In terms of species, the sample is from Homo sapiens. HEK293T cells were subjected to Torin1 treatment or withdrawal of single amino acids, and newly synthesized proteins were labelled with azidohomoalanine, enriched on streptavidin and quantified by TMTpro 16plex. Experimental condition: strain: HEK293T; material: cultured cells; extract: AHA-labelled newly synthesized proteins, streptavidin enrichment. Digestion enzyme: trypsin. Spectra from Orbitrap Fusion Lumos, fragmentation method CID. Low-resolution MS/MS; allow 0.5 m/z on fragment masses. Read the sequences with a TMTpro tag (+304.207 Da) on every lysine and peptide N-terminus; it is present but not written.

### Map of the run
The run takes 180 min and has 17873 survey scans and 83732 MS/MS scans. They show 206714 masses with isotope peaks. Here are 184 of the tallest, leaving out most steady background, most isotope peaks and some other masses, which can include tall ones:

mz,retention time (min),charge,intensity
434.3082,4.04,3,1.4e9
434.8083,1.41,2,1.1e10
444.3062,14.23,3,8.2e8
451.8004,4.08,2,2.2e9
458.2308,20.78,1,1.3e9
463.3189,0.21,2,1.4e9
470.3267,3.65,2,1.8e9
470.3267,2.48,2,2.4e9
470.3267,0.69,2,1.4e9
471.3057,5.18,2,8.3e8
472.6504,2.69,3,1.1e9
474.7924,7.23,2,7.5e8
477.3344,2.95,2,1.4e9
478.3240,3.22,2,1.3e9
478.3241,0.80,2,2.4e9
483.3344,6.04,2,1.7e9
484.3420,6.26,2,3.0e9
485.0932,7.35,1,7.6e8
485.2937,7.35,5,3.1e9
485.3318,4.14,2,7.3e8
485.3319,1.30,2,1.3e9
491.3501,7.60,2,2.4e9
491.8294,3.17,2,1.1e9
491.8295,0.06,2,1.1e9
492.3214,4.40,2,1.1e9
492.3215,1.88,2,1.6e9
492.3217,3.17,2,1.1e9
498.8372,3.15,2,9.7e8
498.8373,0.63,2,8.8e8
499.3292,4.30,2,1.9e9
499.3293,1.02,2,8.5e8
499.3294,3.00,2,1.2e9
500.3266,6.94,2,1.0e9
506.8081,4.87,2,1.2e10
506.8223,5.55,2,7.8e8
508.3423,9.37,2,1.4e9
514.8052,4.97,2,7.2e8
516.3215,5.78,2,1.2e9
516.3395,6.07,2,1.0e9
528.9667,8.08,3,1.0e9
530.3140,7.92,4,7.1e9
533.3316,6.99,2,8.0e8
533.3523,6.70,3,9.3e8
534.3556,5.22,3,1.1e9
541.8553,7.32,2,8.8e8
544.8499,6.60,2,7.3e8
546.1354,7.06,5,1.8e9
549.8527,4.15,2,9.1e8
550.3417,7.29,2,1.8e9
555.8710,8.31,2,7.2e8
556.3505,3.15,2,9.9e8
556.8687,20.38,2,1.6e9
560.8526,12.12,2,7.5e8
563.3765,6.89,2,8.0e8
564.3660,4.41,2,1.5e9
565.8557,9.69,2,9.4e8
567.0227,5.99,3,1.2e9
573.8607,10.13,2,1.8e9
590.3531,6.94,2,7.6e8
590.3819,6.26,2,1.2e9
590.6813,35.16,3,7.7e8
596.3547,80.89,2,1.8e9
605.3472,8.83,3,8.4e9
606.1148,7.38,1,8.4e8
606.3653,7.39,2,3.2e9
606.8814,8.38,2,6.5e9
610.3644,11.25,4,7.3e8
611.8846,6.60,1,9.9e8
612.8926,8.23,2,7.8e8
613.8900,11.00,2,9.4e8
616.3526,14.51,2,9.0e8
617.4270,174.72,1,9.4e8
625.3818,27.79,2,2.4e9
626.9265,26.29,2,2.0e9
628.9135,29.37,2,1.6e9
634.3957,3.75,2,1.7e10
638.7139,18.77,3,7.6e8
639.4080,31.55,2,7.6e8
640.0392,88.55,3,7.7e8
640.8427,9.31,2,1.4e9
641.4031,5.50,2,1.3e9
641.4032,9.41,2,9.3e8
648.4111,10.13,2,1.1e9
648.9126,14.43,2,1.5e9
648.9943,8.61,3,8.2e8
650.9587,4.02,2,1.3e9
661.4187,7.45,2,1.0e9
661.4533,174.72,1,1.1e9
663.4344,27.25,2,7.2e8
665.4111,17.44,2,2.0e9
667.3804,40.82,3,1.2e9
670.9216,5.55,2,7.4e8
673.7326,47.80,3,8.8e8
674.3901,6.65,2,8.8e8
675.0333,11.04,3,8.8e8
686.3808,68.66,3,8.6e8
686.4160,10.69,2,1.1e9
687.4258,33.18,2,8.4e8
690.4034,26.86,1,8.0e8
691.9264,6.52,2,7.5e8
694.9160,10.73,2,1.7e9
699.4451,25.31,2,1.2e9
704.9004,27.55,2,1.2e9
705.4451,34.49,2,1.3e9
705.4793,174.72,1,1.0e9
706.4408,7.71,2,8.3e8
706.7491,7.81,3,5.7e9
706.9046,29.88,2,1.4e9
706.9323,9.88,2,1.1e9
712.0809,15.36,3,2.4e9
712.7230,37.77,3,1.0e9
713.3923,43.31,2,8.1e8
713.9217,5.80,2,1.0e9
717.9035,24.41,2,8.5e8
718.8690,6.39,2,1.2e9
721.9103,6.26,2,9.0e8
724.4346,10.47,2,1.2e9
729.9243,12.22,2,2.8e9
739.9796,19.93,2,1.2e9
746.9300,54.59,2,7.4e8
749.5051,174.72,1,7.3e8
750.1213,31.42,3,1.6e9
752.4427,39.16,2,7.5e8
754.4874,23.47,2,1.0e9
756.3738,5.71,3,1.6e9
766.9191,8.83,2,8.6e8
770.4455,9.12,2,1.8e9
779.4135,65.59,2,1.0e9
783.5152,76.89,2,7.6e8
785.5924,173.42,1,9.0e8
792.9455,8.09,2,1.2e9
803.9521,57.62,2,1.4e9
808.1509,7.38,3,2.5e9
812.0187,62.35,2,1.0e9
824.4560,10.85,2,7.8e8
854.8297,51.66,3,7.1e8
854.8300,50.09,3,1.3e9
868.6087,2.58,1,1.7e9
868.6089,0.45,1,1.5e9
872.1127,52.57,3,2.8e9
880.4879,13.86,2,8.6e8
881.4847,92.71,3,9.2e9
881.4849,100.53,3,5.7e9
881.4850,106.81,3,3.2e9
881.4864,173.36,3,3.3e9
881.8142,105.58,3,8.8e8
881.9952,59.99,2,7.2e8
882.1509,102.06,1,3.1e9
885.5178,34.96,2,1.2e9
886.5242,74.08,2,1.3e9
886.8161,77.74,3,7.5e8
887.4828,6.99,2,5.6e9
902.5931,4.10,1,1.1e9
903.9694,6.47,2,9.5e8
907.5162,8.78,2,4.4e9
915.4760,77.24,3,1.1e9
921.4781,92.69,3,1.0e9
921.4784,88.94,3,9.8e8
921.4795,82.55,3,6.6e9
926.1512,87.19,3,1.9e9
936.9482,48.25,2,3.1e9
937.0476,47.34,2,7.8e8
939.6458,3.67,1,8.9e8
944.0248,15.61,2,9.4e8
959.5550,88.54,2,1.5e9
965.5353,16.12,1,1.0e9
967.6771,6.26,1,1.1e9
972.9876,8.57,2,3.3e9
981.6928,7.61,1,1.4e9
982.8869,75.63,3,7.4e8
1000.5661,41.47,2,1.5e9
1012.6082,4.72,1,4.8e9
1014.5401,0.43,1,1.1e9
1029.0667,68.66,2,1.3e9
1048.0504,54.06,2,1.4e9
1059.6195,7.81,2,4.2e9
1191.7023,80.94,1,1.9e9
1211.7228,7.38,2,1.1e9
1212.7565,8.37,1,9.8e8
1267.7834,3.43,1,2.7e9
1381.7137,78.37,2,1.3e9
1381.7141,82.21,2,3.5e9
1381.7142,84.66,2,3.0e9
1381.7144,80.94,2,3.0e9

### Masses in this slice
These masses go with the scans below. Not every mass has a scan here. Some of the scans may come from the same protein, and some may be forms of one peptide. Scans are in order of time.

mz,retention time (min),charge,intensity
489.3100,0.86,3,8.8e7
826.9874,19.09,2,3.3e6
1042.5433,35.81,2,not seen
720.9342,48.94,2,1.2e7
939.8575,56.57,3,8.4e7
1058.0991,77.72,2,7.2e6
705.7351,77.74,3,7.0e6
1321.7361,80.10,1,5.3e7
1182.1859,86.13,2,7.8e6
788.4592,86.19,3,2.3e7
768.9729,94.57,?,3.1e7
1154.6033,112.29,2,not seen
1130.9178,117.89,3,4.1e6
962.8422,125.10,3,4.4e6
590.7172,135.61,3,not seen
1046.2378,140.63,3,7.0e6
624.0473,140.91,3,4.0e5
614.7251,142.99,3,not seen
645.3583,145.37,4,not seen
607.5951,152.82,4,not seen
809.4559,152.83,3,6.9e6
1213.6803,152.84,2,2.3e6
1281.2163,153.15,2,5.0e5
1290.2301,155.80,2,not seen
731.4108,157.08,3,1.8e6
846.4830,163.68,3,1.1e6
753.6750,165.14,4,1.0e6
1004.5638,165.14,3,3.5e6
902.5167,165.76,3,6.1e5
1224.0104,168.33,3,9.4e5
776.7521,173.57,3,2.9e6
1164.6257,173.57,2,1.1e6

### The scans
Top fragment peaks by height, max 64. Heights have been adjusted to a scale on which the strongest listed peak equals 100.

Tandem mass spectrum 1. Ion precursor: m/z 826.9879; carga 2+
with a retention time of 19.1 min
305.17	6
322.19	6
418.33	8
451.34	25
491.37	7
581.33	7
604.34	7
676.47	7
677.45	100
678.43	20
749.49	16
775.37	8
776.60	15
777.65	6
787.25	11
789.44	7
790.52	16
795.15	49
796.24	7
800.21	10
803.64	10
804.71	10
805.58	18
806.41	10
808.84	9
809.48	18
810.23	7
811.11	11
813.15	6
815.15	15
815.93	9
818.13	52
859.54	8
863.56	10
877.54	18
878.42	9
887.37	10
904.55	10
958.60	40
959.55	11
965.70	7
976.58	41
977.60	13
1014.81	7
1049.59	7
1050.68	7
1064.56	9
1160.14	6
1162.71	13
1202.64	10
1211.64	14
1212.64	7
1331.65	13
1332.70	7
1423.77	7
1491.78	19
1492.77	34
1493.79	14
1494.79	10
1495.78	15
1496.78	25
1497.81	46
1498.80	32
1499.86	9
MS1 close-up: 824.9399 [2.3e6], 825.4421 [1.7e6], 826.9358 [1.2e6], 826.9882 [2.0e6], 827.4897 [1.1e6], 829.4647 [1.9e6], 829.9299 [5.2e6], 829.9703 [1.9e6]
Ion assignments: 451.34: y1 +K; 776.60: y4 +VPE; 863.56: y5 +S; 1162.71: y8 +GEL; 491.37: b2 +SV; 790.52: b5 +GEL; 877.54: b6 +S; 1202.64: b9 +VPE; 859.54: b6-H2O; 958.60: b7-H2O; 677.45: y3 or b4; 976.58: y6 or b7; 818.13: precursor-H2O^2; 777.65: y4 isotope; 878.42: b6 isotope; 959.55: b7-H2O isotope
Match: SVGELSVPEK
Confidence in the match: 0.99
Alternative assignments: none close
Source protein: Erythroid differentiation-related factor 1 (EDRF1, Q3B7T1)

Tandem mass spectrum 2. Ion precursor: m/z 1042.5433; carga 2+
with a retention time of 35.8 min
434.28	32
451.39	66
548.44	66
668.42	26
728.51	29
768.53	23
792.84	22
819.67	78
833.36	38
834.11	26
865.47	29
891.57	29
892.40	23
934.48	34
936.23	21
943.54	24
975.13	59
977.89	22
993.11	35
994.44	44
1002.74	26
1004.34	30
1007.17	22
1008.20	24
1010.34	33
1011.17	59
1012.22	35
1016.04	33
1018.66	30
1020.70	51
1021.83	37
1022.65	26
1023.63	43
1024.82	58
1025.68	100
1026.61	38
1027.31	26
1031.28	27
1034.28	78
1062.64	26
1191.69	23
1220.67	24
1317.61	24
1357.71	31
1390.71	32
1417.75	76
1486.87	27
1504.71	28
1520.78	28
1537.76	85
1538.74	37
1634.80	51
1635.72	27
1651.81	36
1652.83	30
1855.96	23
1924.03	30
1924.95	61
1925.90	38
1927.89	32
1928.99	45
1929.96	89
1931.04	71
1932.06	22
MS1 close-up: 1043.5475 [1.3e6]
Ion assignments: 451.39: y1 +K; 728.51: y3 +YN; 891.57: y4 +Y; 1004.34: y5 +L; 434.28: b1 +E; 668.42: b3 +FS; 1023.63: b6 +PEE; 1486.87: y10-NH3; 1062.64: b7-H2O
Match: EFSPEEGLYYNK
Confidence in the match: 0.90
Alternative assignments: none close
Source protein: Erythroid differentiation-related factor 1 (EDRF1, Q3B7T1)

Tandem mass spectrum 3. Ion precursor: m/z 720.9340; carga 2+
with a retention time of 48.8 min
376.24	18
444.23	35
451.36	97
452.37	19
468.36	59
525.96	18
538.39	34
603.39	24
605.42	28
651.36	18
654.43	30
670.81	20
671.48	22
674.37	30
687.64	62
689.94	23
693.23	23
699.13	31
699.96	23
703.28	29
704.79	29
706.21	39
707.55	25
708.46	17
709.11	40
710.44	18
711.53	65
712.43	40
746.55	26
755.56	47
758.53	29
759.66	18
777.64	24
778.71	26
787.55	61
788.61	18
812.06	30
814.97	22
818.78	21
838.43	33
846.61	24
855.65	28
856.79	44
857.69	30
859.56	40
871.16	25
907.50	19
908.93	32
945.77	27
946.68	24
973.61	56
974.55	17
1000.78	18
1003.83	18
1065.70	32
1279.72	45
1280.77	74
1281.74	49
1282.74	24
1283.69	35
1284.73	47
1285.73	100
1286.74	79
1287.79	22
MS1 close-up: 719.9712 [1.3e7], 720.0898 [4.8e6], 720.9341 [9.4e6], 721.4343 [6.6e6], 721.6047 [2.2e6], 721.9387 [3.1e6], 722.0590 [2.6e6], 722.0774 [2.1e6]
Ion assignments: 468.36: y4; 654.43: y5 +W; 838.43: y7 +AL; 1065.70: y9 +NI; 376.24: b1 +A; 603.39: b3 +NI; 674.37: b4 +A; 787.55: b5 +L; 973.61: b6 +W; 788.61: b5 isotope; 974.55: b6 isotope
Match: ANIALWPPVR
Confidence in the match: 0.98
Alternative assignments: none close
Source protein: TRPM8 channel-associated factor 1 (TCAF1, Q9Y4C2)

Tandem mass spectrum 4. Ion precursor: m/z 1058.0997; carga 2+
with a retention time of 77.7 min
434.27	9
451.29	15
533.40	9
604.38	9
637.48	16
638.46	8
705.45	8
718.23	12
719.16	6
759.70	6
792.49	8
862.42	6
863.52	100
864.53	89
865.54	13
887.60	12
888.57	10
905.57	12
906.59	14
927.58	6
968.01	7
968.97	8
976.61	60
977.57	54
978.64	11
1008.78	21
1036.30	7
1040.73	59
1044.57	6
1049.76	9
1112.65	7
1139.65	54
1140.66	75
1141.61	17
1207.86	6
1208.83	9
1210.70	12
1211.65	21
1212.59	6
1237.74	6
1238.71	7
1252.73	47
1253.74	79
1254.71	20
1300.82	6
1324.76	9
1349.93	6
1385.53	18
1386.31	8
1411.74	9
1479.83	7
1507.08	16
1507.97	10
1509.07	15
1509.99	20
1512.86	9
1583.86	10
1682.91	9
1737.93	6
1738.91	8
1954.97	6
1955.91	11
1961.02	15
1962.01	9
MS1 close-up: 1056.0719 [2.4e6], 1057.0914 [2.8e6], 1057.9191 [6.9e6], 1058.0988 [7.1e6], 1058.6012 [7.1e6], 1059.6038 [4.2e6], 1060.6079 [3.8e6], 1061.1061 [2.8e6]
Ion assignments: 451.29: y1 +K; 637.48: y2 +W; 863.52: y4 +PE; 1139.65: y6 +YL; 1210.70: y7 +A; 434.27: b1 +E; 533.40: b2 +V; 604.38: b3 +A; 705.45: b4 +T; 792.49: b5 +S; 905.57: b6 +L; 1252.73: b9 +AYL; 1349.93: b10 +P; 887.60: b6-H2O; 976.61: y5 or b7; 638.46: y2 isotope
Match: EVATSLAYLPEWK
Confidence in the match: 0.99
Alternative assignments: none close
Source protein: TRPM8 channel-associated factor 1 (TCAF1, Q9Y4C2)

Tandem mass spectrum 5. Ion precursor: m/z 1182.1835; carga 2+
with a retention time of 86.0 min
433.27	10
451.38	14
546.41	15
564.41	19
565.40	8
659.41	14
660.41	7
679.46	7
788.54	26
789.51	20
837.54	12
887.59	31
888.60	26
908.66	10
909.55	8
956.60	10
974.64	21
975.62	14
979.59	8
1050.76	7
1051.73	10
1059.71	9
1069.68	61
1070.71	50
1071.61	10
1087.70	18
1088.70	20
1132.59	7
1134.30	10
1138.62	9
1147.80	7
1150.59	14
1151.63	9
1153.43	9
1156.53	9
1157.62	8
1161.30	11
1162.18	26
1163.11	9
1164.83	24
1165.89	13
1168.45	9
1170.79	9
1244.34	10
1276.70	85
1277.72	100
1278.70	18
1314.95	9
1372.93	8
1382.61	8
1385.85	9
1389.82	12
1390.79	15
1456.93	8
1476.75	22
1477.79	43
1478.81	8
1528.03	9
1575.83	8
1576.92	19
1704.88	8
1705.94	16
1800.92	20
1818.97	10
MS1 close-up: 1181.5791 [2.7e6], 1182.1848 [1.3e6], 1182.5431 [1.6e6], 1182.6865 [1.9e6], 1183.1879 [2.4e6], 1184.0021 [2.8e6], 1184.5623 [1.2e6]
Ion assignments: 451.38: y1 +K; 564.41: y2 +L; 679.46: y3 +D; 837.54: y5 +SA; 908.66: y6 +A; 979.59: y7 +A; 1050.76: y8 +A; 1276.70: y10 +PE; 1389.82: y11 +L; 1476.75: y12 +S; 1575.83: y13 +V; 1704.88: y14 +E; 433.27: b1 +Q; 546.41: b2 +I; 659.41: b3 +I; 788.54: b4 +E; 887.59: b5 +V; 974.64: b6 +S; 1087.70: b7 +L; 1372.93: y11-NH3; 956.60: b6-H2O; 1069.68: b7-H2O; 1059.71: a7; 565.40: y2 isotope; 660.41: b3 isotope; 975.62: b6 isotope; 1070.71: b7-H2O isotope
Match: QIIEVSLPEAAASADLK
Confidence in the match: 0.99
Alternative assignments: none close
Source protein: TRPM8 channel-associated factor 1 (TCAF1, Q9Y4C2)

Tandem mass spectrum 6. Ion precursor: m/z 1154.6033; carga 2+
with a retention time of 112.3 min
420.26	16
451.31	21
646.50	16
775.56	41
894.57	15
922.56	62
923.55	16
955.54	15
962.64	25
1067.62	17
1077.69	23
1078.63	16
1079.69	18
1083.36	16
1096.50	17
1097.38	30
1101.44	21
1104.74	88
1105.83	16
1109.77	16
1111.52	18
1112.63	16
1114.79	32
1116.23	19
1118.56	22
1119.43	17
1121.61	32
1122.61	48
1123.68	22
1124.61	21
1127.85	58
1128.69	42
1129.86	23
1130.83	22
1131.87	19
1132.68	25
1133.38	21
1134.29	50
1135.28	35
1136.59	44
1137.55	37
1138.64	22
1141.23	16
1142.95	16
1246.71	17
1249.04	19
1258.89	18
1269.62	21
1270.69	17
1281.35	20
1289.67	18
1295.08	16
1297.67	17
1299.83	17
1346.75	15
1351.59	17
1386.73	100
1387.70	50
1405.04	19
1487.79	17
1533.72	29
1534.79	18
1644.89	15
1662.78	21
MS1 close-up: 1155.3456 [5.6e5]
Ion assignments: 962.64: y8; 1077.69: y9 +D; 1289.67: y11 +PD; 1386.73: y12 +P; 1533.72: y13 +F; 1662.78: y14 +E; 420.26: b1 +D; 646.50: b3 +LI; 775.56: b4 +E; 922.56: b5 +F; 1346.75: b9; 1644.89: y14-H2O; 894.57: a5; 923.55: b5 isotope; 1078.63: y9 isotope; 1387.70: y12 isotope; 1534.79: y13 isotope
Match: DLIEFPPDDIEVVYSPR
Confidence in the match: 0.99
Alternative assignments: none close
Source protein: Dedicator of cytokinesis protein 7 (DOCK7, Q96N67)

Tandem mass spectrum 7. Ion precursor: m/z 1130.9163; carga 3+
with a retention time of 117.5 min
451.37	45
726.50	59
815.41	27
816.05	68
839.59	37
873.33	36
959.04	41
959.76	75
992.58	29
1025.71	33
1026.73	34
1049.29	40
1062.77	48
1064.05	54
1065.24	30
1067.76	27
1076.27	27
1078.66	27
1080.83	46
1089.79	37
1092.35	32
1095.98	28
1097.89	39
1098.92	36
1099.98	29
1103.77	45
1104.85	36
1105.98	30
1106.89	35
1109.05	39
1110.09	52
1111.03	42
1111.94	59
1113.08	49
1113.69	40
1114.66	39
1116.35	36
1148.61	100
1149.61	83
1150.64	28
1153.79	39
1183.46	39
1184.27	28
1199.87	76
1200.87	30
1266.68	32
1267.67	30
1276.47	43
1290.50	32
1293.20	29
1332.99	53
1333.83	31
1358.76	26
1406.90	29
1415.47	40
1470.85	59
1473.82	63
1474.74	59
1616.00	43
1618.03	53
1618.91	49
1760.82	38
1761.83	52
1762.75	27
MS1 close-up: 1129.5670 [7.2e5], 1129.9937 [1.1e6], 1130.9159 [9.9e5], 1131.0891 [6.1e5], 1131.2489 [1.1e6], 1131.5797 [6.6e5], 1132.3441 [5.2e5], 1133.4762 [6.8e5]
Ion assignments: 451.37: y1 +K; 726.50: y3 +FQ; 839.59: y4 +I; 1025.71: y5 +W; 959.76: y13^2; 1293.20: y20^2; 1415.47: y22^2 +PF; 992.58: b6; 1148.61: b8 +GV; 1358.76: b10 +PL; 1473.82: b11 +D; 1760.82: b14 +GDD; 1062.77: b17^2 +PEH; 1183.46: b19^2 +IQ[Deamidated]; 1276.47: b20^2 +W; 1332.99: b21^2 +I; 1406.90: b22^2 +F; 1470.85: b23^2 +Q; 1149.61: b8 isotope; 1474.74: b11 isotope
Match: EQPFGEGVPLDGDDPEHIQ[Deamidated]WIFQK
Confidence in the match: 0.35
Alternative assignments: EQPFGEGVPLDGDDPEHIQWIFQK at M+1 (0.20)
A deamidated peptide is hard to tell from a heavier isotope of the unmodified one.
Source protein: NEDD8-activating enzyme E1 catalytic subunit (UBA3, Q8TBC4), if the peptide is right

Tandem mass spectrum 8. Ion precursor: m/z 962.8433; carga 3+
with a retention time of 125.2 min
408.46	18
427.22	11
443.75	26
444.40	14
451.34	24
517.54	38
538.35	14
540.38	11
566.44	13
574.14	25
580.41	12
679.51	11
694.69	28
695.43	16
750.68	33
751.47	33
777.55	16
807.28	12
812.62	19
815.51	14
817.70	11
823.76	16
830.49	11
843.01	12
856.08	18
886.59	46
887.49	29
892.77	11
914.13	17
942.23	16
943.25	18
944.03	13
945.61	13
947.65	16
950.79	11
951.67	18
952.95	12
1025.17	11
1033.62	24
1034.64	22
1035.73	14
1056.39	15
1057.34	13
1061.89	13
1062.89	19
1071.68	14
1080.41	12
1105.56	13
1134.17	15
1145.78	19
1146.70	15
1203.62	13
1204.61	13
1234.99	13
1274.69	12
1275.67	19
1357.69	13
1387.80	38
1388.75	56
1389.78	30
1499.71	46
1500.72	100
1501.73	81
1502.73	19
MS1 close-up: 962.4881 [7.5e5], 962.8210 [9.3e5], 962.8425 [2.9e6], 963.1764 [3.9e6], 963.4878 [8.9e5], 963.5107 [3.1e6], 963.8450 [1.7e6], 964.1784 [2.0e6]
Ion assignments: 1499.71: y13; 750.68: y13^2; 807.28: y14^2 +I; 815.51: b6; 886.59: b7 +A; 1033.62: b8 +F; 517.54: b8^2; 1274.69: b10 +LQ; 1387.80: b11 +I; 843.01: b14^2 +PAE; 887.49: b7 isotope
Match: LGPDGAAFLQIPAEEIPAYMSVHR
Confidence in the match: 0.90
Alternative assignments: none close
Source protein: TRPM8 channel-associated factor 1 (TCAF1, Q9Y4C2)

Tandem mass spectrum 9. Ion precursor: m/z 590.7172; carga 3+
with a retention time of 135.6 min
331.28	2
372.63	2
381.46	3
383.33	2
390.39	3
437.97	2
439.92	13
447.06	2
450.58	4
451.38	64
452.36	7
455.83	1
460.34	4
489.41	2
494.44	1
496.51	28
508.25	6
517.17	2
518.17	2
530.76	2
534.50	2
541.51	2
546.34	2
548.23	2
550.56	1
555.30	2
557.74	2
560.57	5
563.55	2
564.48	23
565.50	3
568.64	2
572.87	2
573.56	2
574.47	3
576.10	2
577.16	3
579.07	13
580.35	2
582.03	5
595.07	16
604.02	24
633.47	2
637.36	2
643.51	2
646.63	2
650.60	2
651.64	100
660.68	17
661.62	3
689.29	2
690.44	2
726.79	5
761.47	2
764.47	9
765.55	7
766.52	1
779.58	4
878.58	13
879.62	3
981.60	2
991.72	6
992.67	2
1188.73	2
Ion assignments: 451.38: y1 +K; 564.48: y2 +I; 779.58: y4 +QS; 447.06: y5^2 +L; 765.55: b4; 878.58: b5 +L; 439.92: b5^2; 991.72: b6 +L; 496.51: b6^2; 604.02: b8^2 +QS; 660.68: b9^2 +I; 761.47: y4-H2O; 437.97: y5-H2O^2; 595.07: b8-H2O^2; 651.64: y3 or b9-H2O^2; 452.36: y1 isotope; 565.50: y2 isotope; 766.52: b4 isotope; 879.62: b5 isotope; 992.67: b6 isotope
Match: LSFLLLQSIK
Confidence in the match: 0.99
Alternative assignments: none close
Source protein: Erythroid differentiation-related factor 1 (EDRF1, Q3B7T1)

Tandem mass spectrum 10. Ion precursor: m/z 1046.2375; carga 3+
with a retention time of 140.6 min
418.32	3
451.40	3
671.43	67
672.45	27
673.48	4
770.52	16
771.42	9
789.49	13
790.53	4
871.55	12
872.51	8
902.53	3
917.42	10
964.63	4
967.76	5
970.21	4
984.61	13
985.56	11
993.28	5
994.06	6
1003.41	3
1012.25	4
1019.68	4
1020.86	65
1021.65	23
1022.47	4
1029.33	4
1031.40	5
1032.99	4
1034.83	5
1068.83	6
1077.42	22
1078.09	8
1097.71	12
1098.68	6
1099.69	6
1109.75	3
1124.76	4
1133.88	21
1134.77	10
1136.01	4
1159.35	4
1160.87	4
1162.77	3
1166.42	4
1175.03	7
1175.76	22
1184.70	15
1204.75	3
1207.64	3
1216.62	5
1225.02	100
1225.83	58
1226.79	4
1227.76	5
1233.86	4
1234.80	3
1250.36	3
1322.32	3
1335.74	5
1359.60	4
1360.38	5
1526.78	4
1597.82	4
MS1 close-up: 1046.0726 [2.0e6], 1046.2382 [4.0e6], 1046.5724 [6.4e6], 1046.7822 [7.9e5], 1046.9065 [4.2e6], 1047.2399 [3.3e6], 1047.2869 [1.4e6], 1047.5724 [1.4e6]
Ion assignments: 671.43: y6; 770.52: y7 +V; 871.55: y8 +T; 984.61: y9 +L; 1097.71: y10 +I; 1360.38: y25^2; 418.32: b1 +I; 789.49: b4 +QEN; 1020.86: b16^2; 1077.42: b17^2 +I; 1133.88: b18^2 +L; 1233.86: b20^2 +TV; 1124.76: b18-H2O^2; 1225.02: b20-H2O^2; 672.45: y6 isotope; 771.42: y7 isotope; 790.53: b4 isotope; 872.51: y8 isotope; 1098.68: y10 isotope
Match: IQENPGPWGELATDNIILTVPTANLR
Confidence in the match: 0.90
Alternative assignments: none close
Source protein: TRPM8 channel-associated factor 1 (TCAF1, Q9Y4C2)

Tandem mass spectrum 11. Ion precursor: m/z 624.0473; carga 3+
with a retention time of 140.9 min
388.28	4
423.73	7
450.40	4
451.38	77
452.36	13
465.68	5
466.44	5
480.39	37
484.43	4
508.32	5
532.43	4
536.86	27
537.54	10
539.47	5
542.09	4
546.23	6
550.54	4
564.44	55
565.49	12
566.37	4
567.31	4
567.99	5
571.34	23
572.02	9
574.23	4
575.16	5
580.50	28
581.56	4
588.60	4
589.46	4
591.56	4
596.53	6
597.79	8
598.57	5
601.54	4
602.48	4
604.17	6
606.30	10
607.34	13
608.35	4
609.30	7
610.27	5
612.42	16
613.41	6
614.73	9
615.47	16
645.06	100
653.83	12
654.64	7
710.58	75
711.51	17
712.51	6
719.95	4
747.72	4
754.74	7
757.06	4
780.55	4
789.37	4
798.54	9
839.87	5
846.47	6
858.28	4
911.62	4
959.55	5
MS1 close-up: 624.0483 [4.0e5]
Ion assignments: 451.38: y1 +K; 564.44: y2 +L; 798.54: y4 +SF; 911.62: y5 +L; 846.47: b5; 959.55: b6 +I; 480.39: b6^2; 536.86: b7^2 +L; 580.50: b8^2 +S; 653.83: b9^2 +F; 710.58: b10^2 +L; 571.34: b8-H2O^2; 645.06: b9-H2O^2; 452.36: y1 isotope; 565.49: y2 isotope
Match: DIAQNILSFLK
Confidence in the match: 0.99
Alternative assignments: none close
Source protein: Erythroid differentiation-related factor 1 (EDRF1, Q3B7T1)

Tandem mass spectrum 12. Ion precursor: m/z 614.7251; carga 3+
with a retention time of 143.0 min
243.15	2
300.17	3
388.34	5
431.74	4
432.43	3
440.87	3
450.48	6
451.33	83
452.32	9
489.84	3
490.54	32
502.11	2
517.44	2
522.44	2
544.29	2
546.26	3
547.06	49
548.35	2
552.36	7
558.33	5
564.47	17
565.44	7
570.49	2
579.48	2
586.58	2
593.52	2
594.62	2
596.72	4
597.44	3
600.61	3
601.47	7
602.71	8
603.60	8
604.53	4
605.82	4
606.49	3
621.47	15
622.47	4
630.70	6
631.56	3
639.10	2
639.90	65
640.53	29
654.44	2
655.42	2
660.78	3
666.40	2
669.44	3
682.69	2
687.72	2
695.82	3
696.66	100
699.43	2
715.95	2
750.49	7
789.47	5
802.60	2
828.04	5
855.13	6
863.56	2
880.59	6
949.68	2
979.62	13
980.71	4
Ion assignments: 451.33: y1 +K; 564.47: y2 +L; 621.47: y3 +G; 750.49: y4 +E; 863.56: y5 +L; 517.44: b2 +LV; 880.59: b5 +LSY; 979.62: b6 +V; 490.54: b6^2; 547.06: b7^2 +L; 639.90: b9^2 +EG; 696.66: b10^2 +L; 452.32: y1 isotope; 565.44: y2 isotope; 622.47: y3 isotope; 980.71: b6 isotope
Match: LVLSYVLEGLK
Confidence in the match: 0.99
Alternative assignments: none close
Source protein: Erythroid differentiation-related factor 1 (EDRF1, Q3B7T1)

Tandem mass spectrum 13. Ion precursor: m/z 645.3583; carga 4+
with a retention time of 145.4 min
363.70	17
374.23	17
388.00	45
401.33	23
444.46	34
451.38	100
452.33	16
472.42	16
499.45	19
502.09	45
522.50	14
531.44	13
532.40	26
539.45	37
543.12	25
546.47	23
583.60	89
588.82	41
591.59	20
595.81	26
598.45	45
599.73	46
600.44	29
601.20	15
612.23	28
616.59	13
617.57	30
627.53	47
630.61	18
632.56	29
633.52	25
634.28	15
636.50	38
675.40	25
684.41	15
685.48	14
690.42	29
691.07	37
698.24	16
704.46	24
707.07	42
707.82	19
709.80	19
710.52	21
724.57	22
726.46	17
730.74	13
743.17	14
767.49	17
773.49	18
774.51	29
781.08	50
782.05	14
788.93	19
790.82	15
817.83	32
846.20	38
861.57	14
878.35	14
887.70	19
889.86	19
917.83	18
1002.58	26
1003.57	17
Ion assignments: 451.38: y1 +K; 598.45: y2 +M[Oxidation]; 726.46: y3 +Q; 599.73: y8^2; 707.07: y10^2 +LT; 846.20: y12^2 +DY; 546.47: b2 +LQ; 675.40: b3 +E; 774.51: b4 +V; 887.70: b5 +L; 1002.58: b6 +D; 690.42: b9^2 +YLT; 452.33: y1 isotope; 1003.57: b6 isotope
Match: LQEVLDYLTNSASLQM[Oxidation]K at M+1
Confidence in the match: 0.98
Alternative assignments: none close
Source protein: NEDD8-activating enzyme E1 catalytic subunit (UBA3, Q8TBC4)

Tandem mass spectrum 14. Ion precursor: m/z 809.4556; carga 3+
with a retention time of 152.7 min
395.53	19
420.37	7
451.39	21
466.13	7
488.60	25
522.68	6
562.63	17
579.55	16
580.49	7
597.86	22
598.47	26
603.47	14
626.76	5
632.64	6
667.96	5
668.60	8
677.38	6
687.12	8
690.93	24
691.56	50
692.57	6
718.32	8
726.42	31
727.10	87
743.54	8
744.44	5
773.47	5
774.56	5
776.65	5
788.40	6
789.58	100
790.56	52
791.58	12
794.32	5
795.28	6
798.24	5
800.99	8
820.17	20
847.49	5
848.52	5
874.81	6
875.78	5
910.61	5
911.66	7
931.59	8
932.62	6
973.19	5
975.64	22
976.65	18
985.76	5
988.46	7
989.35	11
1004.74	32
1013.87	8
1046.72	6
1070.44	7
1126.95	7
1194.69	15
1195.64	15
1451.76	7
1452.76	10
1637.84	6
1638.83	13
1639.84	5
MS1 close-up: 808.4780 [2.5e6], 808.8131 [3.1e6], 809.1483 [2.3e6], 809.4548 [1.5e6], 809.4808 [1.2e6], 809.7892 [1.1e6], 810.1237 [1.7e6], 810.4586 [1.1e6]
Ion assignments: 451.39: y1 +K; 579.55: y2 +Q; 789.58: y4 +PI; 395.53: y4^2; 975.64: y5 +W; 488.60: y5^2; 1046.72: y6 +A; 1004.74: y14^2; 603.47: b3 +NLA; 847.49: b5 +PF; 562.63: b7^2 +FE; 1194.69: b8 +A; 597.86: b8^2; 690.93: b9^2 +W; 1451.76: b10 +A; 726.42: b10^2; 1637.84: b11 +W; 580.49: y2 isotope
Match: NLAPFFEAWAWPIQK
Confidence in the match: 0.99
Alternative assignments: none close
Source protein: TRPM8 channel-associated factor 1 (TCAF1, Q9Y4C2)

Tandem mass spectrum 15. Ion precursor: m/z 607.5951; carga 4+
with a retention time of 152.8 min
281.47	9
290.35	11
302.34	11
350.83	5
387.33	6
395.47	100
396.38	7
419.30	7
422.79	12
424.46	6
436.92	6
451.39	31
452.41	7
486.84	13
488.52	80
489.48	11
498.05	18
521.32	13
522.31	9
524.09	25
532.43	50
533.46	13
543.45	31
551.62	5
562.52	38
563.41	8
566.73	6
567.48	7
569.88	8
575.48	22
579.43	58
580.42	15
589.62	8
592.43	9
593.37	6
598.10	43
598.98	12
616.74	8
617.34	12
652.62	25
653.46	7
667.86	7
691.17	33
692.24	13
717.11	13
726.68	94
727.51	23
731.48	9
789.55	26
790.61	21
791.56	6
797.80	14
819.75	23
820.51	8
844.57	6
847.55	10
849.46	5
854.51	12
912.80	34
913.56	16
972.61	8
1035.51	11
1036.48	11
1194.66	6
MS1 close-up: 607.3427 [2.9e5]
Ion assignments: 451.39: y1 +K; 579.43: y2 +Q; 290.35: y2^2; 789.55: y4 +PI; 395.47: y4^2; 488.52: y5^2 +W; 524.09: y6^2 +A; 617.34: y7^2 +W; 652.62: y8^2 +A; 717.11: y9^2 +E; 912.80: y12^2 +PFF; 419.30: b1 +N; 532.43: b2 +L; 302.34: b3^2 +A; 350.83: b4^2 +P; 847.55: b5 +F; 562.52: b7^2 +FE; 1194.66: b8 +A; 598.10: b8^2; 691.17: b9^2 +W; 726.68: b10^2 +A; 819.75: b11^2 +W; 575.48: a3; 452.41: y1 isotope; 533.46: b2 isotope; 580.42: y2 isotope
Match: NLAPFFEAWAWPIQK at M+1
Confidence in the match: 0.99
Alternative assignments: none close
Source protein: TRPM8 channel-associated factor 1 (TCAF1, Q9Y4C2)

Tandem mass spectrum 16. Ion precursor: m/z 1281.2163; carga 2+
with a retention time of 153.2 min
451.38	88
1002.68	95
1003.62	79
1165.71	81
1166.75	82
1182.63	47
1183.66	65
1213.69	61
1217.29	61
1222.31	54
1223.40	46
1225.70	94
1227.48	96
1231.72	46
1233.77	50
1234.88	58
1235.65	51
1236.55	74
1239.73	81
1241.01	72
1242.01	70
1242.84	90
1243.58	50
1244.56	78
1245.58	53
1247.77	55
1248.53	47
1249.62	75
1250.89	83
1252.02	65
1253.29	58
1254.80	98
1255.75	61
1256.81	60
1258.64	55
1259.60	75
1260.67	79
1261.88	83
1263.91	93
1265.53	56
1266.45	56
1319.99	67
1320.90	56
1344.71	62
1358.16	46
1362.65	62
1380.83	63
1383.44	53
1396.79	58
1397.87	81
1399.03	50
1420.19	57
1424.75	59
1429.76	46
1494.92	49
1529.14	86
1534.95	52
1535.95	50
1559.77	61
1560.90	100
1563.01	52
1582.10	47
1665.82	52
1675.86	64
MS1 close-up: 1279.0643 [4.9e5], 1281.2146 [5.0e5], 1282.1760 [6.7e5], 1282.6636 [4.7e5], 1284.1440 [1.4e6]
Ion assignments: 451.38: y1 +K; 1182.63: y8; 1396.79: y10 +LT; 1559.77: y11 +Y; 1002.68: b6; 1165.71: b7 +Y
Match: LQEVLDYLTNSASLQMK
Confidence in the match: 0.90
Alternative assignments: none close
Source protein: NEDD8-activating enzyme E1 catalytic subunit (UBA3, Q8TBC4)

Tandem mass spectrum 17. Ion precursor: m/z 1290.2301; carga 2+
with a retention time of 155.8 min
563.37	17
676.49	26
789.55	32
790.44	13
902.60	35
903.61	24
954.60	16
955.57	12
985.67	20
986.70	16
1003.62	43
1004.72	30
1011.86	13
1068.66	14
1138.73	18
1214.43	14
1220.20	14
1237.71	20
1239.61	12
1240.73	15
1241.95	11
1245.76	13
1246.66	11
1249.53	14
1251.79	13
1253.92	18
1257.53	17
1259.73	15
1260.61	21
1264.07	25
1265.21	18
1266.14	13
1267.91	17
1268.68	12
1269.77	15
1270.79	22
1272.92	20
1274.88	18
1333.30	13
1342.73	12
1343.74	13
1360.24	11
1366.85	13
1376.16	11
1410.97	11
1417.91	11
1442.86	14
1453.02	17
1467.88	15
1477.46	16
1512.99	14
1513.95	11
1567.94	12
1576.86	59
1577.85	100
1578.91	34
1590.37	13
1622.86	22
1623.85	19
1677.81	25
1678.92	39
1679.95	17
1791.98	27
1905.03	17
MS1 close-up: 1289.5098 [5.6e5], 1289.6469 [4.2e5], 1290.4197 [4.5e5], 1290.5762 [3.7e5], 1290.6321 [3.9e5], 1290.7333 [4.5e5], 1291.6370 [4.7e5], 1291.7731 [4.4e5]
Ion assignments: 954.60: y5; 1138.73: y7 +AI; 1237.71: y8 +V; 1366.85: y9 +E; 1576.86: y11 +PI; 1677.81: y12 +T; 563.37: b2 +EE; 676.49: b3 +I; 789.55: b4 +I; 902.60: b5 +L; 1003.62: b6 +T; 1342.73: b9 +PIE; 1512.99: b11 +VA; 985.67: b6-H2O; 790.44: b4 isotope; 903.61: b5 isotope; 955.57: y5 isotope; 1004.72: b6 isotope; 1343.74: b9 isotope; 1513.95: b11 isotope
Match: EEIILTPIEVAIEDMQK
Confidence in the match: 0.99
Alternative assignments: none close
Source protein: Dedicator of cytokinesis protein 7 (DOCK7, Q96N67)

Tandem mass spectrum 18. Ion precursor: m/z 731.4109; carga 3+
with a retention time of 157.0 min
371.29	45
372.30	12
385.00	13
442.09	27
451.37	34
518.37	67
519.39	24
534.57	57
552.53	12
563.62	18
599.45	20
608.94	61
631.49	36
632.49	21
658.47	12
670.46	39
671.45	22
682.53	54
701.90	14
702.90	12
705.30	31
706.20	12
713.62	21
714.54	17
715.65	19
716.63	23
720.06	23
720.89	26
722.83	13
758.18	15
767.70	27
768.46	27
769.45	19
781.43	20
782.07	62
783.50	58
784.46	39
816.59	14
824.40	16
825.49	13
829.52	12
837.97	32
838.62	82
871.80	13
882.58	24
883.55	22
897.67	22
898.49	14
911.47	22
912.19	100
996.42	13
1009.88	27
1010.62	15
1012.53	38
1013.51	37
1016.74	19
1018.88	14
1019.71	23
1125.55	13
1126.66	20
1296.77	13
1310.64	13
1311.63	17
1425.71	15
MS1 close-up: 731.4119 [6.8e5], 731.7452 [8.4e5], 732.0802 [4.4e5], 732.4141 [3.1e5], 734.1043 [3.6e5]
Ion assignments: 371.29: y3 +PVR; 518.37: y4 +F; 631.49: y5 +L; 768.46: y6 +H; 385.00: y6^2; 897.67: y7 +E; 1012.53: y8 +D; 1125.55: y9 +L; 563.62: y9^2; 1310.64: y11 +NA; 705.30: y12^2 +V; 670.46: b3 +FFA; 783.50: b4 +L; 882.58: b5 +V; 781.43: b11^2; 837.97: b12^2 +L; 911.47: b13^2 +F; 1009.88: b15^2 +PV; 372.30: y3 isotope; 519.39: y4 isotope; 671.45: b3 isotope; 898.49: y7 isotope
Match: FFALVNALDEHLFPVR
Confidence in the match: 0.99
Alternative assignments: none close
Source protein: Dedicator of cytokinesis protein 7 (DOCK7, Q96N67)

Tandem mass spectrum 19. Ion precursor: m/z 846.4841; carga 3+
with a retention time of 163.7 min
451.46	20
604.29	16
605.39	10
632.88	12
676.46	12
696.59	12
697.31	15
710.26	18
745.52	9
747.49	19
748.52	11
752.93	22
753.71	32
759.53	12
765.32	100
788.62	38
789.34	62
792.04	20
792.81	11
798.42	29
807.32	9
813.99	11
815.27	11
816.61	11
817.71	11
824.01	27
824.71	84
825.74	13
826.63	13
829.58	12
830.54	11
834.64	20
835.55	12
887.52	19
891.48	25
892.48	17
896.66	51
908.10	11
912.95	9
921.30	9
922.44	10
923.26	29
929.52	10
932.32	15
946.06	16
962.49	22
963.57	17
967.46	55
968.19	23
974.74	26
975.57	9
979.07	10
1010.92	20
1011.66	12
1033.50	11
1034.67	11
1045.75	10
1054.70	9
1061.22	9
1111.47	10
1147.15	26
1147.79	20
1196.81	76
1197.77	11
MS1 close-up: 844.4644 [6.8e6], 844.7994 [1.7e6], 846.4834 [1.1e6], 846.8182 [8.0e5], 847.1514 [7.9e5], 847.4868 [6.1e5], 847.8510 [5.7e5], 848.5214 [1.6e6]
Ion assignments: 676.46: y7; 747.49: y8 +A; 834.64: y9 +S; 891.48: y10 +G; 962.49: y11 +A; 1033.50: y12 +A; 696.59: b10^2; 788.62: b12^2 +LA; 824.01: b13^2 +A; 967.46: b17^2; 1010.92: b18^2 +S; 1111.47: b20^2 +SN; 826.63: b5-NH3; 748.52: y8 isotope; 835.55: y9 isotope; 892.48: y10 isotope; 963.57: y11 isotope
Match: INVIVHLLGQLAAGSAASSNAVQ
Confidence in the match: 0.99
Alternative assignments: none close
Source protein: Erythroid differentiation-related factor 1 (EDRF1, Q3B7T1)

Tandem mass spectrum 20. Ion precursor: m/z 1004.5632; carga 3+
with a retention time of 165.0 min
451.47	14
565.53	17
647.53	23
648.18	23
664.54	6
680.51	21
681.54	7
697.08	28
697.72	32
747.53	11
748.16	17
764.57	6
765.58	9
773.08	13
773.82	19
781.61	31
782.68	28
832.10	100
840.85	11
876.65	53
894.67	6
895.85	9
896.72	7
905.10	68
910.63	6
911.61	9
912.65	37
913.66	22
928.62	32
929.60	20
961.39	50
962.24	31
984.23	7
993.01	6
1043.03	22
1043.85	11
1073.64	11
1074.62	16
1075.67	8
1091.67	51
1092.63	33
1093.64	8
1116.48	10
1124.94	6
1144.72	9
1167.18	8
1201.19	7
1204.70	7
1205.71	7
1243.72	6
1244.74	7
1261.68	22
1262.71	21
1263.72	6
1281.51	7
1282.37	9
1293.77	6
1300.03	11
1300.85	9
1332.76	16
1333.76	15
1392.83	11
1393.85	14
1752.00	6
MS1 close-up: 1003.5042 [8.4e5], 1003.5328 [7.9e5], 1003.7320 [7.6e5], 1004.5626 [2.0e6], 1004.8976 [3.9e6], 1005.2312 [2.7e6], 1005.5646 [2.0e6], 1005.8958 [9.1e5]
Ion assignments: 451.47: y1 +K; 565.53: y2 +N; 680.51: y3 +D; 781.61: y4 +T; 928.62: y5 +F; 1091.67: y6 +Y; 1204.70: y7 +I; 1261.68: y8 +G; 1332.76: y9 +A; 664.54: b3 +VLF; 765.58: b4 +T; 912.65: b5 +F; 1293.77: b9; 1392.83: b10 +V; 697.08: b10^2; 840.85: b13^2 +TSV; 961.39: b16^2 +AGI; 1043.03: b17^2 +Y; 1116.48: b18^2 +F; 1281.51: b21^2 +TDN; 764.57: y4-NH3; 910.63: y5-H2O; 911.61: y5-NH3; 1073.64: y6-H2O; 1074.62: y6-NH3; 1243.72: y8-H2O; 1244.74: y8-NH3; 894.67: b5-H2O; 895.85: b15-H2O^2; 647.53: b9^2 or b3-NH3; 747.53: b4-H2O or b11^2; 681.54: y3 isotope; 913.66: b5 isotope; 929.60: y5 isotope; 1075.67: y6-NH3 isotope; 1092.63: y6 isotope; 1262.71: y8 isotope; 1333.76: y9 isotope
Match: VLFTFPGNLVTSVAGIYFTDNK
Confidence in the match: 0.99
Alternative assignments: none close
Source protein: TRPM8 channel-associated factor 1 (TCAF1, Q9Y4C2)

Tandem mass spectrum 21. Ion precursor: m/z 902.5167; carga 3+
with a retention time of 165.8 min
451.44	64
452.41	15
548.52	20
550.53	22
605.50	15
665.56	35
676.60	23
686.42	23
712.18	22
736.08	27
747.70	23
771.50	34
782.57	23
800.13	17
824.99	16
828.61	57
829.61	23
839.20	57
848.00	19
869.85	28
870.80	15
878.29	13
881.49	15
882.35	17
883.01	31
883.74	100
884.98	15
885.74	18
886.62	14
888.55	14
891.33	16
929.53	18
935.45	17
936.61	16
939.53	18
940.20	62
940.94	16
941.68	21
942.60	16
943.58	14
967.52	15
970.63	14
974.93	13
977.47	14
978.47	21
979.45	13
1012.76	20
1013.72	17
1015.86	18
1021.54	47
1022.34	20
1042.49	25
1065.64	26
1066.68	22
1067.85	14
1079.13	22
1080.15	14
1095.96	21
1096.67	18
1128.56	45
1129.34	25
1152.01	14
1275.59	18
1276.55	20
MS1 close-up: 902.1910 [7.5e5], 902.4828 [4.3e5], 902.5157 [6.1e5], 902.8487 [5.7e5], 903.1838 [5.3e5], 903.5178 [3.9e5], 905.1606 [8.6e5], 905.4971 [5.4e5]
Ion assignments: 451.44: y1 +K; 550.53: y2 +V; 665.56: y3 +D; 828.61: y4 +Y; 941.68: y5 +L; 1012.76: y6 +A; 885.74: y13^2; 1065.64: b6; 712.18: b9^2 +PIF; 747.70: b10^2 +A; 883.01: b13^2 +SLA; 1021.54: b15^2 +LY; 1128.56: b17^2 +DV; 829.61: y4 isotope; 942.60: y5 isotope; 1066.68: b6 isotope
Match: FEIEIEPIFASLALYDVK
Confidence in the match: 0.95
Alternative assignments: none close
Source protein: Dedicator of cytokinesis protein 7 (DOCK7, Q96N67) (or a close relative)

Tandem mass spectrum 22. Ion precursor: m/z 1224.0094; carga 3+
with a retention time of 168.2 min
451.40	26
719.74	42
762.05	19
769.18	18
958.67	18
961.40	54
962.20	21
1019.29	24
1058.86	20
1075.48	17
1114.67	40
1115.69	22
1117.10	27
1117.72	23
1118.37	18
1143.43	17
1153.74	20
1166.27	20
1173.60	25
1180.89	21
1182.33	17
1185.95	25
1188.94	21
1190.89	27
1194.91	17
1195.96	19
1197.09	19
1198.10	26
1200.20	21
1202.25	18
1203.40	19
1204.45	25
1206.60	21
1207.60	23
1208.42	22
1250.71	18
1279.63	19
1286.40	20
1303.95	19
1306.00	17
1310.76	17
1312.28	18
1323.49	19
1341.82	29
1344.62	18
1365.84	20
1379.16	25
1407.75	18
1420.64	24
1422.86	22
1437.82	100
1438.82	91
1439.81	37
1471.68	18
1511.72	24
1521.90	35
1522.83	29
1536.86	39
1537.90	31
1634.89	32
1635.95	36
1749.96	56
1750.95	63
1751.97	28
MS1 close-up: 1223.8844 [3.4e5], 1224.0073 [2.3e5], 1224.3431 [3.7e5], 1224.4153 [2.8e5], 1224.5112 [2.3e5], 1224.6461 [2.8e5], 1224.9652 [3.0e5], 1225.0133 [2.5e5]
Ion assignments: 451.40: y1 +K; 1114.67: y8; 1437.82: y11 +PLI; 719.74: y11^2; 1536.86: y12 +V; 769.18: y12^2; 961.40: y16^2; 1075.48: y18^2 +LD; 958.67: b6; 1250.71: b8 +YE; 1365.84: b9 +D; 1422.86: b10 +G; 1521.90: b11 +V; 1634.89: b12 +L; 1749.96: b13 +D; 1117.10: b18^2; 1115.69: y8 isotope; 1438.82: y11 isotope; 1522.83: b11 isotope; 1537.90: y12 isotope; 1635.95: b12 isotope; 1750.95: b13 isotope
Match: LISLLNYEDGVLDPSSIVPLIDGGTEGFK
Confidence in the match: 0.90
Alternative assignments: none close
Source protein: NEDD8-activating enzyme E1 catalytic subunit (UBA3, Q8TBC4)

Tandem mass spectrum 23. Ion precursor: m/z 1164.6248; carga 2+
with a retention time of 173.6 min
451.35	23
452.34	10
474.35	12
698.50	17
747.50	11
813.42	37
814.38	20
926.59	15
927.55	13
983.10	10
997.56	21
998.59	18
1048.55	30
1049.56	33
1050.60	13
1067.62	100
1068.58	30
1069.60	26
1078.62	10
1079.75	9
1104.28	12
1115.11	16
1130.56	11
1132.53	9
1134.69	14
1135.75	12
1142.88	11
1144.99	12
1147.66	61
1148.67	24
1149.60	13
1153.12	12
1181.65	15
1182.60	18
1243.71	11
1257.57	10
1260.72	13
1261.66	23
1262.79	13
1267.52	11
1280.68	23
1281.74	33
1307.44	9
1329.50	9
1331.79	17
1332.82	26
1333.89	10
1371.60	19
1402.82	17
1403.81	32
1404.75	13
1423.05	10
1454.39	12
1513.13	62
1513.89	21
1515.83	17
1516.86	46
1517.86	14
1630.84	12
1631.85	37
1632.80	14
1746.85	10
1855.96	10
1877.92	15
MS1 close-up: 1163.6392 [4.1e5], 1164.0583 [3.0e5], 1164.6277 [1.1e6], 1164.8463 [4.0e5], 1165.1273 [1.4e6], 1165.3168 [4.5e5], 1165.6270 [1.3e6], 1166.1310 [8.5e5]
Ion assignments: 474.35: y4; 747.50: y7 +ASD; 1048.55: y10 +STI; 1147.66: y11 +V; 1260.72: y12 +L; 1331.79: y13 +A; 1402.82: y14 +A; 1515.83: y15 +I; 1630.84: y16 +D; 452.34: b1 +F; 698.50: b3 +MD; 813.42: b4 +D; 926.59: b5 +I; 997.56: b6 +A; 1181.65: b8 +AL; 1280.68: b9 +V; 1243.71: y12-NH3; 814.38: b4 isotope; 1148.67: y11 isotope
Match: FMDDIAALVSTIASDIVSR
Confidence in the match: 0.99
Alternative assignments: none close
Source protein: Dedicator of cytokinesis protein 7 (DOCK7, Q96N67)

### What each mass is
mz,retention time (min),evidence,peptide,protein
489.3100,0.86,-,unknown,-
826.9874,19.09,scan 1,SVGELSVPEK,EDRF1
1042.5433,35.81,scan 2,EFSPEEGLYYNK,EDRF1
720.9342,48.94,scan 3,ANIALWPPVR,TCAF1
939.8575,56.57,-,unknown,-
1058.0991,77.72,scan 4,EVATSLAYLPEWK,TCAF1
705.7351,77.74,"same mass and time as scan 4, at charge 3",EVATSLAYLPEWK,TCAF1
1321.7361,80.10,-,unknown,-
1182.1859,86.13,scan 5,QIIEVSLPEAAASADLK,TCAF1
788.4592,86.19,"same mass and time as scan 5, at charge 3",QIIEVSLPEAAASADLK,TCAF1
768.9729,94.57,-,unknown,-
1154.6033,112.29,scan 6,DLIEFPPDDIEVVYSPR,DOCK7
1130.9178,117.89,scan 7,EQPFGEGVPLDGDDPEHIQ[Deamidated]WIFQK (only a guess),"UBA3, if the peptide is right"
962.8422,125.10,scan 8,LGPDGAAFLQIPAEEIPAYMSVHR,TCAF1
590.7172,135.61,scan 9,LSFLLLQSIK,EDRF1
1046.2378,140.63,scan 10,IQENPGPWGELATDNIILTVPTANLR,TCAF1
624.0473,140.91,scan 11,DIAQNILSFLK,EDRF1
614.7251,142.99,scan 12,LVLSYVLEGLK,EDRF1
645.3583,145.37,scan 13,LQEVLDYLTNSASLQM[Oxidation]K at M+1,UBA3
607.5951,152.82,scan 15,NLAPFFEAWAWPIQK at M+1,TCAF1
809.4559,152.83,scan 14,NLAPFFEAWAWPIQK,TCAF1
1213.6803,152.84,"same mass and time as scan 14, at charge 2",NLAPFFEAWAWPIQK,TCAF1
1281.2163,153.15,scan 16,LQEVLDYLTNSASLQMK,UBA3
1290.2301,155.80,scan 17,EEIILTPIEVAIEDMQK,DOCK7
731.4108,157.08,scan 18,FFALVNALDEHLFPVR,DOCK7
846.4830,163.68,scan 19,INVIVHLLGQLAAGSAASSNAVQ,EDRF1
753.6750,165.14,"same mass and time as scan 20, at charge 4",VLFTFPGNLVTSVAGIYFTDNK,TCAF1
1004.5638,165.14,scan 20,VLFTFPGNLVTSVAGIYFTDNK,TCAF1
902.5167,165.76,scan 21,FEIEIEPIFASLALYDVK,DOCK7 (or a close relative)
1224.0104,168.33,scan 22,LISLLNYEDGVLDPSSIVPLIDGGTEGFK,UBA3
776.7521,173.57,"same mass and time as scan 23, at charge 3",FMDDIAALVSTIASDIVSR,DOCK7
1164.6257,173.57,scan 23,FMDDIAALVSTIASDIVSR,DOCK7

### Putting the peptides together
- Scans 1, 2, 9, 11, 12 and 19: 6 peptides of Erythroid differentiation-related factor 1 (EDRF1, Q3B7T1). These scans cover residues 401-411, 569-578, 603-613, 927-938, 1163-1172 and 1216-1238 of its 1238 residues.
- Scans 3, 4, 5, 8, 10, 14, 15 and 20: 7 peptides of TRPM8 channel-associated factor 1 (TCAF1, Q9Y4C2). These scans cover residues 166-187, 440-463, 555-571, 654-679, 798-807 and 880-907 of its 921 residues.
- Scans 6, 17, 18, 21 and 23: 5 peptides of Dedicator of cytokinesis protein 7 (DOCK7, Q96N67). These scans cover residues 78-94, 274-291, 740-755, 1041-1059 and 1986-2002 of its 2140 residues. 1 of the peptides could also come from a close relative.
- Scans 13, 16 and 22: 2 peptides of NEDD8-activating enzyme E1 catalytic subunit (UBA3, Q8TBC4). These scans cover residues 179-207 and 382-398 of its 463 residues. Scan 7 may belong here too.